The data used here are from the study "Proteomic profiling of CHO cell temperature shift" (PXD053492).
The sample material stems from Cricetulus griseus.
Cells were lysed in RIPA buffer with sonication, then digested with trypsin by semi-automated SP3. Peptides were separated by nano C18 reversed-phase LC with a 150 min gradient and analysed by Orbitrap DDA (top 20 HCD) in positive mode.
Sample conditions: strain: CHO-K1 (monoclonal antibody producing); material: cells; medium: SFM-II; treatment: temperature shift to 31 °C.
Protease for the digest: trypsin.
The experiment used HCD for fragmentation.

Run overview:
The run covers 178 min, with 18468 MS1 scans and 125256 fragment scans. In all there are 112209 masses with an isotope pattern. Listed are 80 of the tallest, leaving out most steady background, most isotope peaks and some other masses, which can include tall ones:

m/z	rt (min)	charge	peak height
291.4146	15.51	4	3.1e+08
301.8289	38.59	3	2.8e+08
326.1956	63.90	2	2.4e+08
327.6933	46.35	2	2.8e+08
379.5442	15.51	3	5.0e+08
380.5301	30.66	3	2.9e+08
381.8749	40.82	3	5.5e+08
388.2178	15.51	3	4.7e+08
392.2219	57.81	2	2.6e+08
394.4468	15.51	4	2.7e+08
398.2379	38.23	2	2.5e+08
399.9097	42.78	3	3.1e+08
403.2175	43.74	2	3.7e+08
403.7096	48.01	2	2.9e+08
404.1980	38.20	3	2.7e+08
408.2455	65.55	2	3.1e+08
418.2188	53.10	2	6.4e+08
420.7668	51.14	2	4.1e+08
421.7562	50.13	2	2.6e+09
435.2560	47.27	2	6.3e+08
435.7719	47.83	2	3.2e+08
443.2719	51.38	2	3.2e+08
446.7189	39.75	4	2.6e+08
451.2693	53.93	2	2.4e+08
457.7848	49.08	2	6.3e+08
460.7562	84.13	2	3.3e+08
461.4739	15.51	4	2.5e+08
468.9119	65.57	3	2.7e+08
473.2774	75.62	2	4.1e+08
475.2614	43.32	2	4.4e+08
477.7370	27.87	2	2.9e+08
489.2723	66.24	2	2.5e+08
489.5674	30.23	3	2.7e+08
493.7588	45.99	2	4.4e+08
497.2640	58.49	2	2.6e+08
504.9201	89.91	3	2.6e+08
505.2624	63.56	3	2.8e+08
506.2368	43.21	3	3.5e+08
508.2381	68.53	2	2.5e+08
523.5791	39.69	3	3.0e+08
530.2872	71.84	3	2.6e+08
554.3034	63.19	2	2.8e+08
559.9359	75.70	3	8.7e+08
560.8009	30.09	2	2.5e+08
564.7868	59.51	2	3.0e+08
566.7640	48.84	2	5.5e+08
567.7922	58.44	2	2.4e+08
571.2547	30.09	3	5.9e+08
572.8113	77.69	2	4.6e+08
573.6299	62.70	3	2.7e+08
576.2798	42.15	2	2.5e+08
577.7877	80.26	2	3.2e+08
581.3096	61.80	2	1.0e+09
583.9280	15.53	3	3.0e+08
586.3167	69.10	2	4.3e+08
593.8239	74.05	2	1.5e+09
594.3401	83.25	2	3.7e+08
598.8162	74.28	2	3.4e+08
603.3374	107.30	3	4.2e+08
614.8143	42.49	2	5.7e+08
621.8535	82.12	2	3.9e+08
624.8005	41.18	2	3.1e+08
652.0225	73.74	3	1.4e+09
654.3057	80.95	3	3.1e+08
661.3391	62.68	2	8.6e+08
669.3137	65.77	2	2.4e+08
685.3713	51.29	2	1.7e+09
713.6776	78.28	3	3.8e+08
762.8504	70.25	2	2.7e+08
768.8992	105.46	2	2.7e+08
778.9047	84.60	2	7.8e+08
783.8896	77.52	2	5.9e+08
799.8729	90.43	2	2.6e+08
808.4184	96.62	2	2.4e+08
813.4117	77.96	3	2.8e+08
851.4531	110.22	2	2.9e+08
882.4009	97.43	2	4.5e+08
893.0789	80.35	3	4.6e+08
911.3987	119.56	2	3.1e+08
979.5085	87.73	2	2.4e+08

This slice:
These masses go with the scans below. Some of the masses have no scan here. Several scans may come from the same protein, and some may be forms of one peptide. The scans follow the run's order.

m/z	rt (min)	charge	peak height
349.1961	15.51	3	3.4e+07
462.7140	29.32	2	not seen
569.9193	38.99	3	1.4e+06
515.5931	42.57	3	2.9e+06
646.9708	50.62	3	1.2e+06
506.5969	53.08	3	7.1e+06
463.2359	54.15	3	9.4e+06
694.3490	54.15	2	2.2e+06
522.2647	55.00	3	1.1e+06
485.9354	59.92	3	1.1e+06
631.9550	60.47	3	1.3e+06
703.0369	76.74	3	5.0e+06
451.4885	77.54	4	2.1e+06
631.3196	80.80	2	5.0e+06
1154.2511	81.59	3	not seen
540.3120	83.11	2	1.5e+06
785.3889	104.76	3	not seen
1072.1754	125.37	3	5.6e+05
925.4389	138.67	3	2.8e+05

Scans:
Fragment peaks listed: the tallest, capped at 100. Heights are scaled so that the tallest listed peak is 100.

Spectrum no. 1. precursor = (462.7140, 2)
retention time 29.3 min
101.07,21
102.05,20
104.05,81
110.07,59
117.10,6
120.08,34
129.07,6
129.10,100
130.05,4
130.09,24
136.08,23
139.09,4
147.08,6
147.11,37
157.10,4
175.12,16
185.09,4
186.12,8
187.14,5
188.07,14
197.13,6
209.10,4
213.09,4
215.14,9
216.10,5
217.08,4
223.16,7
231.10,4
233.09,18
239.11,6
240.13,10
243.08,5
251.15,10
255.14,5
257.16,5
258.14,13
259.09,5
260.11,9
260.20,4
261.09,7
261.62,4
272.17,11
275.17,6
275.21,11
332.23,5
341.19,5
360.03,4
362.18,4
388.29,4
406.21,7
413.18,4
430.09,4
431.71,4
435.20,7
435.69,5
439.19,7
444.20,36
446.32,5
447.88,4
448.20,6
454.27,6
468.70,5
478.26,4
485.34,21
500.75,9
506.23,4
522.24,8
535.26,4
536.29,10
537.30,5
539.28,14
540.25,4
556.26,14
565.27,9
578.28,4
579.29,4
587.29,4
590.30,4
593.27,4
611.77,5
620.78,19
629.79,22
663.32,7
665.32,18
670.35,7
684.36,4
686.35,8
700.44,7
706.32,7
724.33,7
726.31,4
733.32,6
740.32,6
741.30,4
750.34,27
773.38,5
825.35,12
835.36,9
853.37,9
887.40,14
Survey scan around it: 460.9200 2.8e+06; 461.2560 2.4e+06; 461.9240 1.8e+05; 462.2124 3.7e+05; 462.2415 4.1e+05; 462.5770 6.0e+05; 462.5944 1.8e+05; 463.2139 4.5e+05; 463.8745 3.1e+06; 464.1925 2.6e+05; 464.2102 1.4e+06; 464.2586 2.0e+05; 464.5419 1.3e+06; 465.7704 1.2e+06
Call: VC(cam)ETYPR
Posterior probability: 90%
From: Myotubularin related protein 6 (Mtmr6, A0A8C2M3Z5)
Fragment matches:
immonium E: 102.05
immonium Y: 136.08
y1: 175.12
y2-17: 255.14
b2: 260.11
y2: 272.17
y6^2: 413.18
y4: 536.29
y5: 665.32
y6: 825.35
Likely co-fragmented peptide: KPSPEFSQPLKK (3+, m/z 462.60): y1 147.11, y2 275.21, y3 388.29, y4 485.34, b5 539.28, b6 686.35, y6 700.44, b7 773.38

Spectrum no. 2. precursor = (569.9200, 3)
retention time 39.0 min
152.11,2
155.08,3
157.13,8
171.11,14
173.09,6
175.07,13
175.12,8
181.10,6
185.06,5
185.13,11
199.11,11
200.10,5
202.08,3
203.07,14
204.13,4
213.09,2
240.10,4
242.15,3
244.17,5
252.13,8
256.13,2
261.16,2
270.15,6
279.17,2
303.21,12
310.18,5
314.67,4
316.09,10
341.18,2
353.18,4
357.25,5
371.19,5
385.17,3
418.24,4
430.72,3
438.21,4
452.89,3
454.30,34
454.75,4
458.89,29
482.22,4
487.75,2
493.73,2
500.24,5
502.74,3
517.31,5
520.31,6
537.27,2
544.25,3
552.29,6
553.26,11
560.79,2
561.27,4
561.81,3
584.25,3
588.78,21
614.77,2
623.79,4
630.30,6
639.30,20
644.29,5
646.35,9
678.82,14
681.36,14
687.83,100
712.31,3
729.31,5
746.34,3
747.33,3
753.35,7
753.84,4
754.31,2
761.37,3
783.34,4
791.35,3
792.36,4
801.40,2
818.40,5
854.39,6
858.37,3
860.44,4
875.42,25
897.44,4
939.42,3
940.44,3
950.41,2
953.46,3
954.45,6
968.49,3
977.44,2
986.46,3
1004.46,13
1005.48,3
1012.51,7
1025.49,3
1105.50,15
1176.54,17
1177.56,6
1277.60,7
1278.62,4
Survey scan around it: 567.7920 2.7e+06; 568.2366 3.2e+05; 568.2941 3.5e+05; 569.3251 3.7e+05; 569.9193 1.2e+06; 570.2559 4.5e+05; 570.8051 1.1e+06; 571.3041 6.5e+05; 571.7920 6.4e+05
Call: DSMPTATEGGDEVDRK
Posterior probability: 99%
From: Selenocysteine-specific elongation factor (I79_010386, G3HIC6)
Fragment matches:
y2^2: 152.11
int. TA-18: 155.08
int. PT-28: 171.11
int. TA: 173.09
a2: 175.07
int. PT-18: 181.10
b2-18: 185.06
int. PT: 199.11
b2: 203.07
int. PTA-18: 252.13
int. PTA: 270.15
y2: 303.21
y5-18^2: 314.67
b3-18: 316.09
int. PTAT: 371.19
y3: 418.24
y8^2: 438.21
y13^3: 458.89
y9-18^2: 493.73
y9^2: 502.74
y4: 517.31
y10-18^2: 544.25
y10^2: 553.26
y11^2: 588.78
y12-18^2: 630.30
y12^2: 639.30
y5: 646.35
y13-18^2: 678.82
y13^2: 687.83
y14^2: 753.35
y6: 761.37
y7: 818.40
y8: 875.42
y9-18: 986.46
y9: 1004.46
y10: 1105.50
y11: 1176.54
y12: 1277.60

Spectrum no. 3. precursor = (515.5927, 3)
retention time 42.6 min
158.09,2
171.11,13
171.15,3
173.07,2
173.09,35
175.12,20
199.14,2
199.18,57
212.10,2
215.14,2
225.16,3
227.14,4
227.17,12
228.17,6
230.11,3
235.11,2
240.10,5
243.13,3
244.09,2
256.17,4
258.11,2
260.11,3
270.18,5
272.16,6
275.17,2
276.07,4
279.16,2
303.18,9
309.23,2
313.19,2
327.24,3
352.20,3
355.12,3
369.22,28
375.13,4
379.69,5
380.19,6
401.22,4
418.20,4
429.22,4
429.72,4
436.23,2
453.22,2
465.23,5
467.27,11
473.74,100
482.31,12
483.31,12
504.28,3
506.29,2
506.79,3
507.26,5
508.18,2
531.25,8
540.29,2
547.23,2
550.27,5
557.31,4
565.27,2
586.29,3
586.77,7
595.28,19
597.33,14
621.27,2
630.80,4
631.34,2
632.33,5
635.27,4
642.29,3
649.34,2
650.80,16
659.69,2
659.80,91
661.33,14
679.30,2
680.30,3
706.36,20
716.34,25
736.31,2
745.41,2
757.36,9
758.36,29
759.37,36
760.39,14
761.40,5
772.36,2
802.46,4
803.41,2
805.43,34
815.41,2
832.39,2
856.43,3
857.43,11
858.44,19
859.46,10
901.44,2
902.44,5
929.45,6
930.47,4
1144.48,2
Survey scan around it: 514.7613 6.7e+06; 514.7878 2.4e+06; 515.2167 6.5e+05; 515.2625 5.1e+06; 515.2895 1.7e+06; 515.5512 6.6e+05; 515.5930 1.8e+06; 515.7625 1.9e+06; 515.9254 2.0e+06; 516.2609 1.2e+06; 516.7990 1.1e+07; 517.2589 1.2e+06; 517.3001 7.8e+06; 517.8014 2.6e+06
Call: LIEQDPYERPER
Posterior probability: 99%
From: Tyrosine-protein phosphatase non-receptor type 23 (Ptpn23, A0A8C2MAH0)
Fragment matches:
y1-17: 158.09
y1: 175.12
a2: 199.18
int. IE-28: 215.14
b2: 227.17
int. EQ-28: 230.11
int. EQ-18: 240.10
int. IE: 243.13
int. QD: 244.09
int. EQ: 258.11
y4^2: 279.16
y3: 401.22
y7-17^2: 465.23
y7^2: 473.74
y8^2: 531.25
y4-17: 540.29
y4: 557.31
y9-17^2: 586.77
y9^2: 595.28
y10-18^2: 650.80
y10^2: 659.80
y11^2: 716.34
int. PYERPE: 772.36
y6-17: 832.39
y7-17: 929.45
Likely co-fragmented peptide: TAVC(cam)DIPPR (2+, m/z 514.76): b2 173.09, b3 272.16, y3 369.22, y4 482.31, y5 597.33, y6 757.36, y7 856.43

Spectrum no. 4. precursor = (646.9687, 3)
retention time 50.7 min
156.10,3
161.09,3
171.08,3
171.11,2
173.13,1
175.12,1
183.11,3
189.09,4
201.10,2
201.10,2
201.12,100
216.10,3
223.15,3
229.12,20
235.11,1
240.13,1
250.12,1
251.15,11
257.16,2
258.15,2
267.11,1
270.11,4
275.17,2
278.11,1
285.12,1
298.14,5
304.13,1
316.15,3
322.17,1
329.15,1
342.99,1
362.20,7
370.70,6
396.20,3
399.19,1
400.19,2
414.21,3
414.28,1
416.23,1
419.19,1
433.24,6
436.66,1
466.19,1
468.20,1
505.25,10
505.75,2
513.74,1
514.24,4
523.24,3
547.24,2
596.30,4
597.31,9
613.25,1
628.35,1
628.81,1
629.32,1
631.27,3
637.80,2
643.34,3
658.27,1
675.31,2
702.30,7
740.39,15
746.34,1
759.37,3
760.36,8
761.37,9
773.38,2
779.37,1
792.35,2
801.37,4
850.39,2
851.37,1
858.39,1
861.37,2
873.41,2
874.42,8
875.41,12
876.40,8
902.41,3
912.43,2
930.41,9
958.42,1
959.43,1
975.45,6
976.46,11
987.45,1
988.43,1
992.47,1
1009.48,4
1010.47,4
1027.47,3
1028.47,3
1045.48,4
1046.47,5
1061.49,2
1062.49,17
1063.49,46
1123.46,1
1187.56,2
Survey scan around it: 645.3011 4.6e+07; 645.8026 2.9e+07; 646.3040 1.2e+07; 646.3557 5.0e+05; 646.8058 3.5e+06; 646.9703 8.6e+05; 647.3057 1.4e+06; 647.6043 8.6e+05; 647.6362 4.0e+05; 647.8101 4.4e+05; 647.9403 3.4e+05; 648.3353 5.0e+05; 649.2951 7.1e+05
Call: REESEAVEPGDPPEELR
Posterior probability: 99%
From: Tyrosine-protein phosphatase non-receptor type 23 (Ptpn23, A0A8C2MAH0)
Fragment matches:
y1: 175.12
y5^2: 322.17
y6^2: 370.70
y9^2: 505.25
b9^2: 514.24
b5-18: 613.25
b5: 631.27
y5: 643.34
b6: 702.30
y6: 740.39
a7: 773.38
b7: 801.37
a8: 902.41
y8: 912.43
b8: 930.41
y9-17: 992.47
y9: 1009.48
b9: 1027.47
b9+i: 1028.47

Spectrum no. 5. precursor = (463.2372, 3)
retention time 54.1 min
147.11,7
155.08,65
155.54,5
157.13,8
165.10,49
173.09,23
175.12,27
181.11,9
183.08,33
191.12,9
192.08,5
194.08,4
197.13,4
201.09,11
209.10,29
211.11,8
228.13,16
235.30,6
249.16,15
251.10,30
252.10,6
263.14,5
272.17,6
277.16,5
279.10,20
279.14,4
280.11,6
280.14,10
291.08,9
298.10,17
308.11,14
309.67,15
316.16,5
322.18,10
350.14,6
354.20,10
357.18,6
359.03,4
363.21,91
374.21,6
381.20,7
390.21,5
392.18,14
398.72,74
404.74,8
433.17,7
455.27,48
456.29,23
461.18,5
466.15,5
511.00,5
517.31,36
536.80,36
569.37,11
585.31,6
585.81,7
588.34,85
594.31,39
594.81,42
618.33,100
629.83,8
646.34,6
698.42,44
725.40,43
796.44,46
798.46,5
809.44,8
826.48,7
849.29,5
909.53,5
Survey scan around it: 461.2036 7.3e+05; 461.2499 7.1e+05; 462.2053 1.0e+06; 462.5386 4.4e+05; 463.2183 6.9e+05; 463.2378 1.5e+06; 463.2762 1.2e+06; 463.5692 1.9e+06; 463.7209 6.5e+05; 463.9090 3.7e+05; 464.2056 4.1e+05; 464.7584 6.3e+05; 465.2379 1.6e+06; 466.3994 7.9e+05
Call: EADYIAHATQLR
Posterior probability: 99%
From: Heme-binding protein 1 (Hebp1, G3HB42)
Fragment matches:
a2: 173.09
y1: 175.12
int. AH-28: 181.11
b2-18: 183.08
b2: 201.09
int. AH: 209.10
int. YI-28: 249.16
int. DY-28: 251.10
int. YI: 277.16
int. DY: 279.10
int. AHA: 280.14
b3-18: 298.10
int. IAH: 322.18
int. ADY: 350.14
y6-18^2: 354.20
y6^2: 363.21
y7-17^2: 390.21
int. DYI: 392.18
y7^2: 398.72
y8^2: 455.27
y4: 517.31
y9^2: 536.80
y5: 588.34
y10^2: 594.31
y10^2+i: 594.81
y11^2: 629.83
y6: 725.40
y7: 796.44
y8: 909.53

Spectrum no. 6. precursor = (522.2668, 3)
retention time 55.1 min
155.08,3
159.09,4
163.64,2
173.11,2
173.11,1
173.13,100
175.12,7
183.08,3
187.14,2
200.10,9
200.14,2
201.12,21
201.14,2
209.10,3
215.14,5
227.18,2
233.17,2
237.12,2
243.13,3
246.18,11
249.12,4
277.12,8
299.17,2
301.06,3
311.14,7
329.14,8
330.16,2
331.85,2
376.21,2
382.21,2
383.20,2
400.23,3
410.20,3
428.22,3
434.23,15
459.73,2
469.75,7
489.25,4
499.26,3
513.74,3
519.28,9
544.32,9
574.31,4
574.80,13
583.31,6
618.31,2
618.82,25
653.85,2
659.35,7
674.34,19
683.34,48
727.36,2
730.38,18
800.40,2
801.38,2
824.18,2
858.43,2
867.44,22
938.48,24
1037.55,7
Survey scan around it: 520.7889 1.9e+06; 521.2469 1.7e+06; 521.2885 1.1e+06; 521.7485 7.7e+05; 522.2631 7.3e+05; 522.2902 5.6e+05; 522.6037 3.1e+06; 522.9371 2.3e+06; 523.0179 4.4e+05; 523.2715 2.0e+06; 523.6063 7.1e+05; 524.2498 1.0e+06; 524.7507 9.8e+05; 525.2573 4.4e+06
Call: NVDQAVAGAMASKFR
Posterior probability: 75%
From: Succinate-semialdehyde dehydrogenase (Aldh5a1, A0A8C2M040), if the peptide is right
Fragment matches:
y1: 175.12
int. AGA: 200.10
int. QAV: 299.17
b3-18: 311.14
b3: 329.14
y8^2: 434.23
y9^2: 469.75
y10^2: 519.28
y12^2: 618.82
y8: 867.44
y9: 938.48
y10: 1037.55

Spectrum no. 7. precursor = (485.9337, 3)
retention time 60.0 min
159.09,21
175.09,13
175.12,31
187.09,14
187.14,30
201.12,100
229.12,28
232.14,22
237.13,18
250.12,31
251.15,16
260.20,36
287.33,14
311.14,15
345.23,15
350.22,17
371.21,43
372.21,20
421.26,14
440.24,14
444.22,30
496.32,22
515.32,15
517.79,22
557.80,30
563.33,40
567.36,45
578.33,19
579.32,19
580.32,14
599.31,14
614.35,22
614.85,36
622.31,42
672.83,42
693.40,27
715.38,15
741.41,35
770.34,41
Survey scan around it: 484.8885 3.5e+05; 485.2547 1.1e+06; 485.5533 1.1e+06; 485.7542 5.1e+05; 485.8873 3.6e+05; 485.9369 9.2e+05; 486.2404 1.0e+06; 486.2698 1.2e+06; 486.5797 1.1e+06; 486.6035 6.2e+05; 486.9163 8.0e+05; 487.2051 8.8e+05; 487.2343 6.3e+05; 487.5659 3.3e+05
Call: DLLHVHPESPALK
Posterior probability: 99%
From: Myotubularin related protein 6 (Mtmr6, A0A8C2M3Z5)
Fragment matches:
a2: 201.12
b2: 229.12
y2: 260.20
int. LHV: 350.22
y7^2: 371.21
y10^3: 372.21
y5: 515.32
y10^2: 557.80
b5: 578.33
y11^2: 614.35
y7: 741.41

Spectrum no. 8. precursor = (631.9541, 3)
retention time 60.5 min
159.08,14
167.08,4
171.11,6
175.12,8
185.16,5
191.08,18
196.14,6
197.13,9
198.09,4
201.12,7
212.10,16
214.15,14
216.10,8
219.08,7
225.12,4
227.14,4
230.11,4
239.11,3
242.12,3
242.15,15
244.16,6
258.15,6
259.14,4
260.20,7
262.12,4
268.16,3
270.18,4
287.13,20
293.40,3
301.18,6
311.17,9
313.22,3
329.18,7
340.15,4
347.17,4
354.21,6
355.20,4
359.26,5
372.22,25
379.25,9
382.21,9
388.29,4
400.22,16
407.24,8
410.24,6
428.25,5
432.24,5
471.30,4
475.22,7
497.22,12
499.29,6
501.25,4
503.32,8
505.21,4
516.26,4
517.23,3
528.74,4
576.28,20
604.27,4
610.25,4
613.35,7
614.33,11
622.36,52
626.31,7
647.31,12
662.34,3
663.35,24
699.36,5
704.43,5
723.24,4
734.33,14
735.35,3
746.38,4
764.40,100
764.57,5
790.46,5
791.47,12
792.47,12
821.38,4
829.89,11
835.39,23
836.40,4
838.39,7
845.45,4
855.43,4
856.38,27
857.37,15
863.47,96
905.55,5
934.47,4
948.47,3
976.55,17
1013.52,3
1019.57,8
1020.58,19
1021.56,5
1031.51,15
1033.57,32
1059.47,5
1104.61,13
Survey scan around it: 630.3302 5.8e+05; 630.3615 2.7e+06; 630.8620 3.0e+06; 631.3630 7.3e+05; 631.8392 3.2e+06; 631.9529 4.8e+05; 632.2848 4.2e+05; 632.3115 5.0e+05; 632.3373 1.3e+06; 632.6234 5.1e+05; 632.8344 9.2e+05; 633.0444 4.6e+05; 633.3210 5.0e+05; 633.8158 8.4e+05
Call: SMQMFHTPVTSATQGDR
Posterior probability: 99%
From: Selenocysteine-specific elongation factor (I79_010386, G3HIC6)
Fragment matches:
y1: 175.12
a2: 191.08
b2: 219.08
y3: 347.17
y4: 475.22
y10^2: 516.26
y5: 576.28
y12-18^2: 626.31
y6: 647.31
y7: 734.33
y15-17^2: 829.89
y8: 835.39
y15^2: 838.39
y9: 934.47
y10-18: 1013.52
y10: 1031.51
b9: 1059.47
Likely co-fragmented peptide: ASAGLVTC(cam)GSVLK (2+, m/z 631.84): b2 159.08, b3 230.11, y2 260.20, b4 287.13, y3 359.26, b5 400.22, b6 499.29, y5 503.32, y6 663.35, y7 764.40, y8 863.47, y9 976.55, y10 1033.57, y11 1104.61

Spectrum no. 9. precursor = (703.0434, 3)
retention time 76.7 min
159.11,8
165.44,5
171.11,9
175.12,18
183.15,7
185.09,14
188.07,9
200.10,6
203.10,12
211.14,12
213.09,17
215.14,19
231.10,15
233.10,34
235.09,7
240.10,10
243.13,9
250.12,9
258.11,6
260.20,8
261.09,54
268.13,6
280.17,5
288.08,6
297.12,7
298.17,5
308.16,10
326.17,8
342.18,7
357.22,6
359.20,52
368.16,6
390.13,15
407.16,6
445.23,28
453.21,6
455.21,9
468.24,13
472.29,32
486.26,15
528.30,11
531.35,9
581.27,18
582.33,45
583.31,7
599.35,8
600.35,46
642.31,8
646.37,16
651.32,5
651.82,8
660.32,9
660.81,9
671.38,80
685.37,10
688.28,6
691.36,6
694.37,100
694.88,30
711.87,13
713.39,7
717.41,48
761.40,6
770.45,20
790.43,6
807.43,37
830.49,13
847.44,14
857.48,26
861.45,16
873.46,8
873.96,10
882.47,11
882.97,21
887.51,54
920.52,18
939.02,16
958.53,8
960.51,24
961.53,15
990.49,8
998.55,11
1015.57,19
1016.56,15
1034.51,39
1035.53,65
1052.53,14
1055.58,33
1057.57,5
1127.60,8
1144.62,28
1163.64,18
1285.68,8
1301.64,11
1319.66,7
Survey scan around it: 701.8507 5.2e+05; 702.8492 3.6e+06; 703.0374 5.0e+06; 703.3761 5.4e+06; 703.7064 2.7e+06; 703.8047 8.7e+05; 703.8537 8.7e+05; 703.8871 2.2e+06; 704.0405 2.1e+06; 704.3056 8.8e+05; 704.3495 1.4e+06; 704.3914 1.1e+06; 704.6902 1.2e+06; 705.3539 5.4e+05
Call: ETIELVHTEPTSVAQLPSR
Posterior probability: 90%
From: Toll-like receptor 9 (Tlr9, A0A9J7GWG6)
Fragment matches:
y1: 175.12
a2: 203.10
b2-18: 213.09
b2: 231.10
b3-18: 326.17
y3-17: 342.18
y3: 359.20
int. HTE: 368.16
b4-18: 455.21
y4: 472.29
y10^2: 528.30
y5-17: 583.31
y5: 600.35
y6: 671.38
b6: 685.37
y13^2: 711.87
y14^2: 761.40
y7: 770.45
y8: 857.48
y16-18^2: 873.46
y16-17^2: 873.96
y16^2: 882.47
y16^2+i: 882.97
y17^2: 939.02
y9: 958.53
b9-18: 1034.51
b9: 1052.53
y10: 1055.58
y12: 1285.68
Likely co-fragmented peptide: MEEQGLADASLLK (2+, m/z 702.85): y2 260.20, b2 261.09, b3 390.13, y5 531.35, y6 646.37, y7 717.41, y8 830.49, y10 1015.57, y11 1144.62

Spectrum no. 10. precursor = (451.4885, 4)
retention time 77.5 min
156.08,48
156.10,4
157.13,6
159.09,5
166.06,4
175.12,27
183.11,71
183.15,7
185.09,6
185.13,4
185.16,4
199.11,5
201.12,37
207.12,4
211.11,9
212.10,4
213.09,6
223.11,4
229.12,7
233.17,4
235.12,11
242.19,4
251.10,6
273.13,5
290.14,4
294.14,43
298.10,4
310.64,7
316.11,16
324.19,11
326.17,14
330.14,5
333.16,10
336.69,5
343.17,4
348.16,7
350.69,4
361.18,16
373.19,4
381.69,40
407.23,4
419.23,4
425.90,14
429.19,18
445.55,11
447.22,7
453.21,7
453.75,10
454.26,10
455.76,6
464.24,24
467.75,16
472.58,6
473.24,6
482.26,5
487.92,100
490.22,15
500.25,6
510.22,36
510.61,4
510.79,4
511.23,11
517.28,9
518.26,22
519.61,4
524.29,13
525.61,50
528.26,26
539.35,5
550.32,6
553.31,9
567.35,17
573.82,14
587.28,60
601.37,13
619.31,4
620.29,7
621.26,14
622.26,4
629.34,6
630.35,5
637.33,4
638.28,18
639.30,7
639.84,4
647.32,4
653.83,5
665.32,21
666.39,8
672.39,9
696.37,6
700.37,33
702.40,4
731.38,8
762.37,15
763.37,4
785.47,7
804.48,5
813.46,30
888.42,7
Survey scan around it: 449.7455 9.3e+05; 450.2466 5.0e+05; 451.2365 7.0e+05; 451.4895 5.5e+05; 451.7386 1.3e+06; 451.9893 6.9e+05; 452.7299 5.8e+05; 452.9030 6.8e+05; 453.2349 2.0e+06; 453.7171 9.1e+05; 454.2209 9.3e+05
Call: unknown

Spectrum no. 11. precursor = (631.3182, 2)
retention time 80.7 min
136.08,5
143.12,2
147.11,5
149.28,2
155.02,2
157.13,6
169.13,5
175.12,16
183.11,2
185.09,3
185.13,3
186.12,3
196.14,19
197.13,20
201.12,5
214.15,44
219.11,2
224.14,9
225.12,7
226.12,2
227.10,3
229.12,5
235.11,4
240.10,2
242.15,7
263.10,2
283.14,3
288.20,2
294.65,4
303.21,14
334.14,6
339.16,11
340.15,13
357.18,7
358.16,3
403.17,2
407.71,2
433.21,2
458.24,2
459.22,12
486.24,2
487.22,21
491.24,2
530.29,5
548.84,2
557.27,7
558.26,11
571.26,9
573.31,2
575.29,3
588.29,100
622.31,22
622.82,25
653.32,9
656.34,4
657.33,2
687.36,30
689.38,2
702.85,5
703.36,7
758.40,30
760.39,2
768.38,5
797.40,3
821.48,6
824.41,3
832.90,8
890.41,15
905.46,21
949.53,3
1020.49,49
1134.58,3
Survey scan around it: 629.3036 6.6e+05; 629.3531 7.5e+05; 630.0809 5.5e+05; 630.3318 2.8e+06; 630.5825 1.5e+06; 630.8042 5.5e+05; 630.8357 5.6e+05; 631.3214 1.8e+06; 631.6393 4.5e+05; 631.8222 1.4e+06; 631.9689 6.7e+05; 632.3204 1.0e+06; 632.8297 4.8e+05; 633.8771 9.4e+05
Call: QIDFAVPANMR
Posterior probability: 99%
From: Persulfide dioxygenase ETHE1, mitochondrial (Ethe1, A0A8C2LC08)
Fragment matches:
int. VP-28: 169.13
y1: 175.12
int. VP: 197.13
int. ID-28: 201.12
a2: 214.15
int. FA: 219.11
b2-18: 224.14
b2-17: 225.12
int. ID: 229.12
int. DF-28: 235.11
b2: 242.15
int. DF: 263.10
y5^2: 294.65
int. DFA: 334.14
b3-18: 339.16
b3-17: 340.15
b3: 357.18
y3-17: 403.17
int. DFAV: 433.21
b4-18: 486.24
b4-17: 487.22
y4: 491.24
b5-18: 557.27
b5-17: 558.26
y5-17: 571.26
y5: 588.29
p-18^2: 622.31
p-18^2+i: 622.82
b6-18: 656.34
y6: 687.36
y7: 758.40
y8: 905.46
y9: 1020.49

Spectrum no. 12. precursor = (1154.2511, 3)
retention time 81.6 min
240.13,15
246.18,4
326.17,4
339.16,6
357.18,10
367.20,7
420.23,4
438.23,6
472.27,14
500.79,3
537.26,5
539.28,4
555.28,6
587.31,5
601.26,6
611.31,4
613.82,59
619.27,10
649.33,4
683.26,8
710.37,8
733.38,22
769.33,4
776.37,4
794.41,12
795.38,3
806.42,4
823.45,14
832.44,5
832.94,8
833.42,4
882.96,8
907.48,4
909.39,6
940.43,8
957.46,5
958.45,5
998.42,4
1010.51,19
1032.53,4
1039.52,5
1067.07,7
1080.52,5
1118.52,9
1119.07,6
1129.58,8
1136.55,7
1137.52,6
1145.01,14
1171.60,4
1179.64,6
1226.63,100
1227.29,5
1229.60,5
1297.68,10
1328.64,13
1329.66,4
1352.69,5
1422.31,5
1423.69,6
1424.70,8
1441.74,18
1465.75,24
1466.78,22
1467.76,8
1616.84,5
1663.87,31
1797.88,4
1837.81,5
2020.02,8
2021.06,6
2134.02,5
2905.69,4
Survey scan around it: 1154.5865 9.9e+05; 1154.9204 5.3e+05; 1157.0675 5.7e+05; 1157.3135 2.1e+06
Call: TQSSSQPLQSGQVLPSATPTPAAPPTSQQELQAK
Posterior probability: 90%
From: Nuclear receptor coactivator 5 (Ncoa5, G3H8U6)
Fragment matches:
int. PAA: 240.13
int. PSAT: 357.18
int. PTPA: 367.20
int. PTPAA: 438.23
int. PSATPT: 555.28
b6-18: 601.26
int. PLQSGQ: 611.31
y11^2: 613.82
b6: 619.27
y12^2: 649.33
y14^2: 733.38
y16^2: 832.44
y16^2+i: 832.94
y17^2: 882.96
b9-17: 940.43
b9: 957.46
y20^2: 1010.51
y9: 1032.53
y21^2: 1067.07
y10: 1129.58
y23-18^2: 1171.60
y11: 1226.63
b12: 1229.60
y12: 1297.68
b13: 1328.64
b14-18: 1423.69
b14-17: 1424.70
b14: 1441.74
y14: 1465.75
y16: 1663.87
b18: 1797.88
y20: 2020.02

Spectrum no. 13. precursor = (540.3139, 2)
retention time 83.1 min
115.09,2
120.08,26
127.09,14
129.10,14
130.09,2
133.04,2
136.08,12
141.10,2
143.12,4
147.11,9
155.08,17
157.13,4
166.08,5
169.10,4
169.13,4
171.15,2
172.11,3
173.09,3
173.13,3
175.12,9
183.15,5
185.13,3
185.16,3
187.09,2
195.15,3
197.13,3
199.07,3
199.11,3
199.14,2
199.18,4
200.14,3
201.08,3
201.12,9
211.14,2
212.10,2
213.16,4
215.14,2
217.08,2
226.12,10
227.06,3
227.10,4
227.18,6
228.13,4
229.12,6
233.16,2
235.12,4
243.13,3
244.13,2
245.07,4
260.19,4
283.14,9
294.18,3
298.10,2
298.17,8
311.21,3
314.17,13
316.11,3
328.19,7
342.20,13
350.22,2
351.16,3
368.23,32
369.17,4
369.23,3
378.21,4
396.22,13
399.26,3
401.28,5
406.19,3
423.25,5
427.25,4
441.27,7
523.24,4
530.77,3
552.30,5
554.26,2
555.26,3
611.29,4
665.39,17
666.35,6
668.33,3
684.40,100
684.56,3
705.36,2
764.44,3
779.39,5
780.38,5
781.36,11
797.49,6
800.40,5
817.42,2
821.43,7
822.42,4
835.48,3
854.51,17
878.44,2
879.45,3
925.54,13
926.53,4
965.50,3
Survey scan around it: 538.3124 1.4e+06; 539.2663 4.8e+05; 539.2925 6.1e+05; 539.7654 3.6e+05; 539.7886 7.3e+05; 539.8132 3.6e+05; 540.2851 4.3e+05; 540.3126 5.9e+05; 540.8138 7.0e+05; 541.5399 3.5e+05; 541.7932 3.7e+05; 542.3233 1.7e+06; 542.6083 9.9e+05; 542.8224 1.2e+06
Call: GPAGLPADLLR
Posterior probability: 99%
From: Succinate-semialdehyde dehydrogenase (Aldh5a1, A0A8C2M040)
Fragment matches:
a2: 127.09
b2: 155.08
y1: 175.12
b3: 226.12
b4: 283.14
y5^2: 294.18
int. DLL: 342.20
a5: 368.23
b5: 396.22
y3: 401.28
y6: 684.40
y7: 797.49
y8: 854.51
y9: 925.54

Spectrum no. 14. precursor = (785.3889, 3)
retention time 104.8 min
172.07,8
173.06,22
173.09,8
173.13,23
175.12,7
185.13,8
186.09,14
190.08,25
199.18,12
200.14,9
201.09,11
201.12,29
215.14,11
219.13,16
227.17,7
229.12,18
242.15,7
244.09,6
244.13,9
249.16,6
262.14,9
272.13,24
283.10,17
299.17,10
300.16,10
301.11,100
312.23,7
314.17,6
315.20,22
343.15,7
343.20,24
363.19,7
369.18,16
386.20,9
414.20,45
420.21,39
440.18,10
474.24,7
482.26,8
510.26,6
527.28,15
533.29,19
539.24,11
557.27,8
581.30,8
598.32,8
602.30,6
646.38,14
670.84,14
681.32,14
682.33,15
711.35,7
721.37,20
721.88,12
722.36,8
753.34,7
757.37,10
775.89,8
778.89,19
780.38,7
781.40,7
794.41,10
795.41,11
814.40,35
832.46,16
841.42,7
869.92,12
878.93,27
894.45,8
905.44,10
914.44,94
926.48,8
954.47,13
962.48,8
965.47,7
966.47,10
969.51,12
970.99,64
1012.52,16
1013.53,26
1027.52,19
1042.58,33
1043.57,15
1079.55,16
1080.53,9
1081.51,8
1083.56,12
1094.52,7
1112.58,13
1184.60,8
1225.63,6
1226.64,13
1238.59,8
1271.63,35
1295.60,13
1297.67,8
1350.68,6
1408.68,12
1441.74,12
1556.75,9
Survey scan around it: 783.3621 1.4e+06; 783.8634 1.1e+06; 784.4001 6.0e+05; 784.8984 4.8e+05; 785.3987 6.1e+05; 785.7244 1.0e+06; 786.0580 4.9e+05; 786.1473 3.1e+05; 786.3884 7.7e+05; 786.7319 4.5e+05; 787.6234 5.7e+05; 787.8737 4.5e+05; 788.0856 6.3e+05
Call: DGQILAEADGLSTNHWLIGTDK
Posterior probability: 99%
From: N-acetyl-D-glucosamine kinase (Nagk, A0A8C2L9W5)
Fragment matches:
b2: 173.06
y3-18^2: 173.09
int. LS-28: 173.13
int. LA: 185.13
int. GQ: 186.09
int. IL-28: 199.18
int. AE: 201.09
int. LS: 201.12
int. IL: 227.17
int. QI: 242.15
int. ADG: 244.09
y2-18: 244.13
y2: 262.14
int. AEA: 272.13
b3-18: 283.10
int. GQI: 299.17
b3: 301.11
int. LAE: 314.17
y3: 363.19
a4: 386.20
b4: 414.20
y4: 420.21
b5-17: 510.26
b5: 527.28
y5: 533.29
b6-17: 581.30
b6: 598.32
y6: 646.38
y13^2: 721.37
b15-17^2: 753.34
y14^2: 778.89
b8-18: 780.38
y15^2: 814.40
y7: 832.46
y16-18^2: 869.92
y16^2: 878.93
y17-18^2: 905.44
y17^2: 914.44
y18-17^2: 962.48
y8: 969.51
y18^2: 970.99
y19^2: 1027.52
y9: 1083.56
y10: 1184.60
y13: 1441.74
y14: 1556.75

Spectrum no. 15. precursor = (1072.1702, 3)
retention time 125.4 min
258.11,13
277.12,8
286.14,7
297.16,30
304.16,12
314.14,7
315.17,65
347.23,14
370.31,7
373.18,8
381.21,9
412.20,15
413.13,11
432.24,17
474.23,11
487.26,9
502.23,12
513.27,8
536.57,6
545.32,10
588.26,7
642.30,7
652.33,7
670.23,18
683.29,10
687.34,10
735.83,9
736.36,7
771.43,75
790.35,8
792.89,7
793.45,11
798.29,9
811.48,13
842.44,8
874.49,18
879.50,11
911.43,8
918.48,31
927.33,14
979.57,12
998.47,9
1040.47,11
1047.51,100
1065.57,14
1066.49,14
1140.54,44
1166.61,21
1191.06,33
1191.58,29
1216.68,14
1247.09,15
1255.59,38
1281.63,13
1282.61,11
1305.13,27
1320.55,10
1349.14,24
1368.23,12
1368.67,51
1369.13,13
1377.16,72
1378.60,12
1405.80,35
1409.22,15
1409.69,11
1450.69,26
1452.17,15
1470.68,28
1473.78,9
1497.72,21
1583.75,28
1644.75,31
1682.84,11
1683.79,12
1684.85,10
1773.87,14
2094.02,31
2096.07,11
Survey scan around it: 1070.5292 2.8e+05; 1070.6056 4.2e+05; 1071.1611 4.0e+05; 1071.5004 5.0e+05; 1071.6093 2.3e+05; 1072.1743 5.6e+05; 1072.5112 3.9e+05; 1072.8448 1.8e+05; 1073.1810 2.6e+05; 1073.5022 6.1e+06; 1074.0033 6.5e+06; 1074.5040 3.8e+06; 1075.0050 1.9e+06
Call: NSLFGSVETWPWQVLSTGGKEEVSYEER
Posterior probability: 90%
From: Heme-binding protein 1 (Hebp1, G3HB42)
Fragment matches:
b3-18: 297.16
y2: 304.16
b3: 315.17
int. PWQ: 412.20
b5-17: 502.23
y5: 683.29
b7-18: 687.34
y13^2: 735.83
y8: 1040.47
y18^2: 1047.51
p-17^3: 1066.49
y19^2: 1140.54
y20^2: 1191.06
y21-17^2: 1247.09
y21^2: 1255.59
y11: 1282.61
y22^2: 1305.13
y24-17^2: 1368.67
y24^2: 1377.16
y25^2: 1450.69
y13: 1470.68
y14: 1583.75
y15: 1682.84
y18: 2094.02

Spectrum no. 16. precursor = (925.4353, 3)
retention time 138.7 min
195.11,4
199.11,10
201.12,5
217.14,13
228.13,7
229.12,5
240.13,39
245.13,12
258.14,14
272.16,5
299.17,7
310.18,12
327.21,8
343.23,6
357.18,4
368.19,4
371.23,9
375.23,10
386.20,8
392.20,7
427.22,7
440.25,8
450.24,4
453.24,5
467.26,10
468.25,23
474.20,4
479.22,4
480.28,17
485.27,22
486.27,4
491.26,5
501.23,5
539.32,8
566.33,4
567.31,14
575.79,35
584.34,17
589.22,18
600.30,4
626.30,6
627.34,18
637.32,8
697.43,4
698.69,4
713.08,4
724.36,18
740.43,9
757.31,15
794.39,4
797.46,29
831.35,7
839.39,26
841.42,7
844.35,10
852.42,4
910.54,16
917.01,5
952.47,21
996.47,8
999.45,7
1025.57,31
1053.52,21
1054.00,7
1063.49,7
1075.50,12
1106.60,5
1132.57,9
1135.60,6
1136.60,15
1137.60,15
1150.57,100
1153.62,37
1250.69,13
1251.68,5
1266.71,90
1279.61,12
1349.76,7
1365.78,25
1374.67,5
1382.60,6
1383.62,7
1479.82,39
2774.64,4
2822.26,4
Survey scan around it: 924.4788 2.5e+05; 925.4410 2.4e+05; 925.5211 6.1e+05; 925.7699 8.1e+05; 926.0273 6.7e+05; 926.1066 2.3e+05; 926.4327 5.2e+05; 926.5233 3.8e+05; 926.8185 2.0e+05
Call: MLFFSPAPDNFDLEPTLDSFDLSR
Posterior probability: 99%
From: Selenocysteine-specific elongation factor (I79_010386, G3HIC6)
Fragment matches:
a2: 217.14
b2: 245.13
y3: 375.23
b3: 392.20
int. PTLD: 427.22
int. PDNF: 474.20
int. FFSP: 479.22
y10^2: 575.79
int. PDNFD: 589.22
b5: 626.30
y6: 724.36
b7: 794.39
y7: 839.39
y8: 952.47
y9: 1053.52
y10-18: 1132.57
y10: 1150.57
y11: 1279.61
y12-18: 1374.67
b12: 1382.60

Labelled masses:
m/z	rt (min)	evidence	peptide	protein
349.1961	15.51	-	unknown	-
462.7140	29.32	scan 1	VC(cam)ETYPR	Mtmr6
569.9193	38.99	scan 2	DSMPTATEGGDEVDRK	Selenocysteine-specific elongation factor (G3HIC6)
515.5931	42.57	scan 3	LIEQDPYERPER	Ptpn23
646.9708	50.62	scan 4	REESEAVEPGDPPEELR	Ptpn23
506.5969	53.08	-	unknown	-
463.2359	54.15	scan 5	EADYIAHATQLR	Hebp1
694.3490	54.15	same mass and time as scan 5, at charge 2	EADYIAHATQLR	Hebp1
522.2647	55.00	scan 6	NVDQAVAGAMASKFR (uncertain)	Aldh5a1, if the peptide is right
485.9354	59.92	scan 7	DLLHVHPESPALK	Mtmr6
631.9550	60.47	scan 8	SMQMFHTPVTSATQGDR	Selenocysteine-specific elongation factor (G3HIC6)
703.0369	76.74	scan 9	ETIELVHTEPTSVAQLPSR	Tlr9
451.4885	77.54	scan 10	unknown	-
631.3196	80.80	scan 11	QIDFAVPANMR	Ethe1
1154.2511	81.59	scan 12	TQSSSQPLQSGQVLPSATPTPAAPPTSQQELQAK	Ncoa5
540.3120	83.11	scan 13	GPAGLPADLLR	Aldh5a1
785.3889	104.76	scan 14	DGQILAEADGLSTNHWLIGTDK	Nagk
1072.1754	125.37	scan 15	NSLFGSVETWPWQVLSTGGKEEVSYEER	Hebp1
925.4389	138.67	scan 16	MLFFSPAPDNFDLEPTLDSFDLSR	Selenocysteine-specific elongation factor (G3HIC6)

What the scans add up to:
- Scans 1 and 7: 2 peptides of Myotubularin related protein 6 (Mtmr6, A0A8C2M3Z5). These scans cover residues 155-161 and 586-598 of its 654 residues.
- Scans 2, 8 and 16: 3 peptides of Selenocysteine-specific elongation factor (I79_010386, G3HIC6). These scans cover residues 255-271, 334-357 and 369-384 of its 583 residues.
- Scans 3 and 4: 2 peptides of Tyrosine-protein phosphatase non-receptor type 23 (Ptpn23, A0A8C2MAH0). These scans cover residues 803-819 and 1231-1242 of its 1709 residues.
- Scans 5 and 15: 2 peptides of Heme-binding protein 1 (Hebp1, G3HB42). These scans cover residues 7-34 and 141-152 of its 190 residues.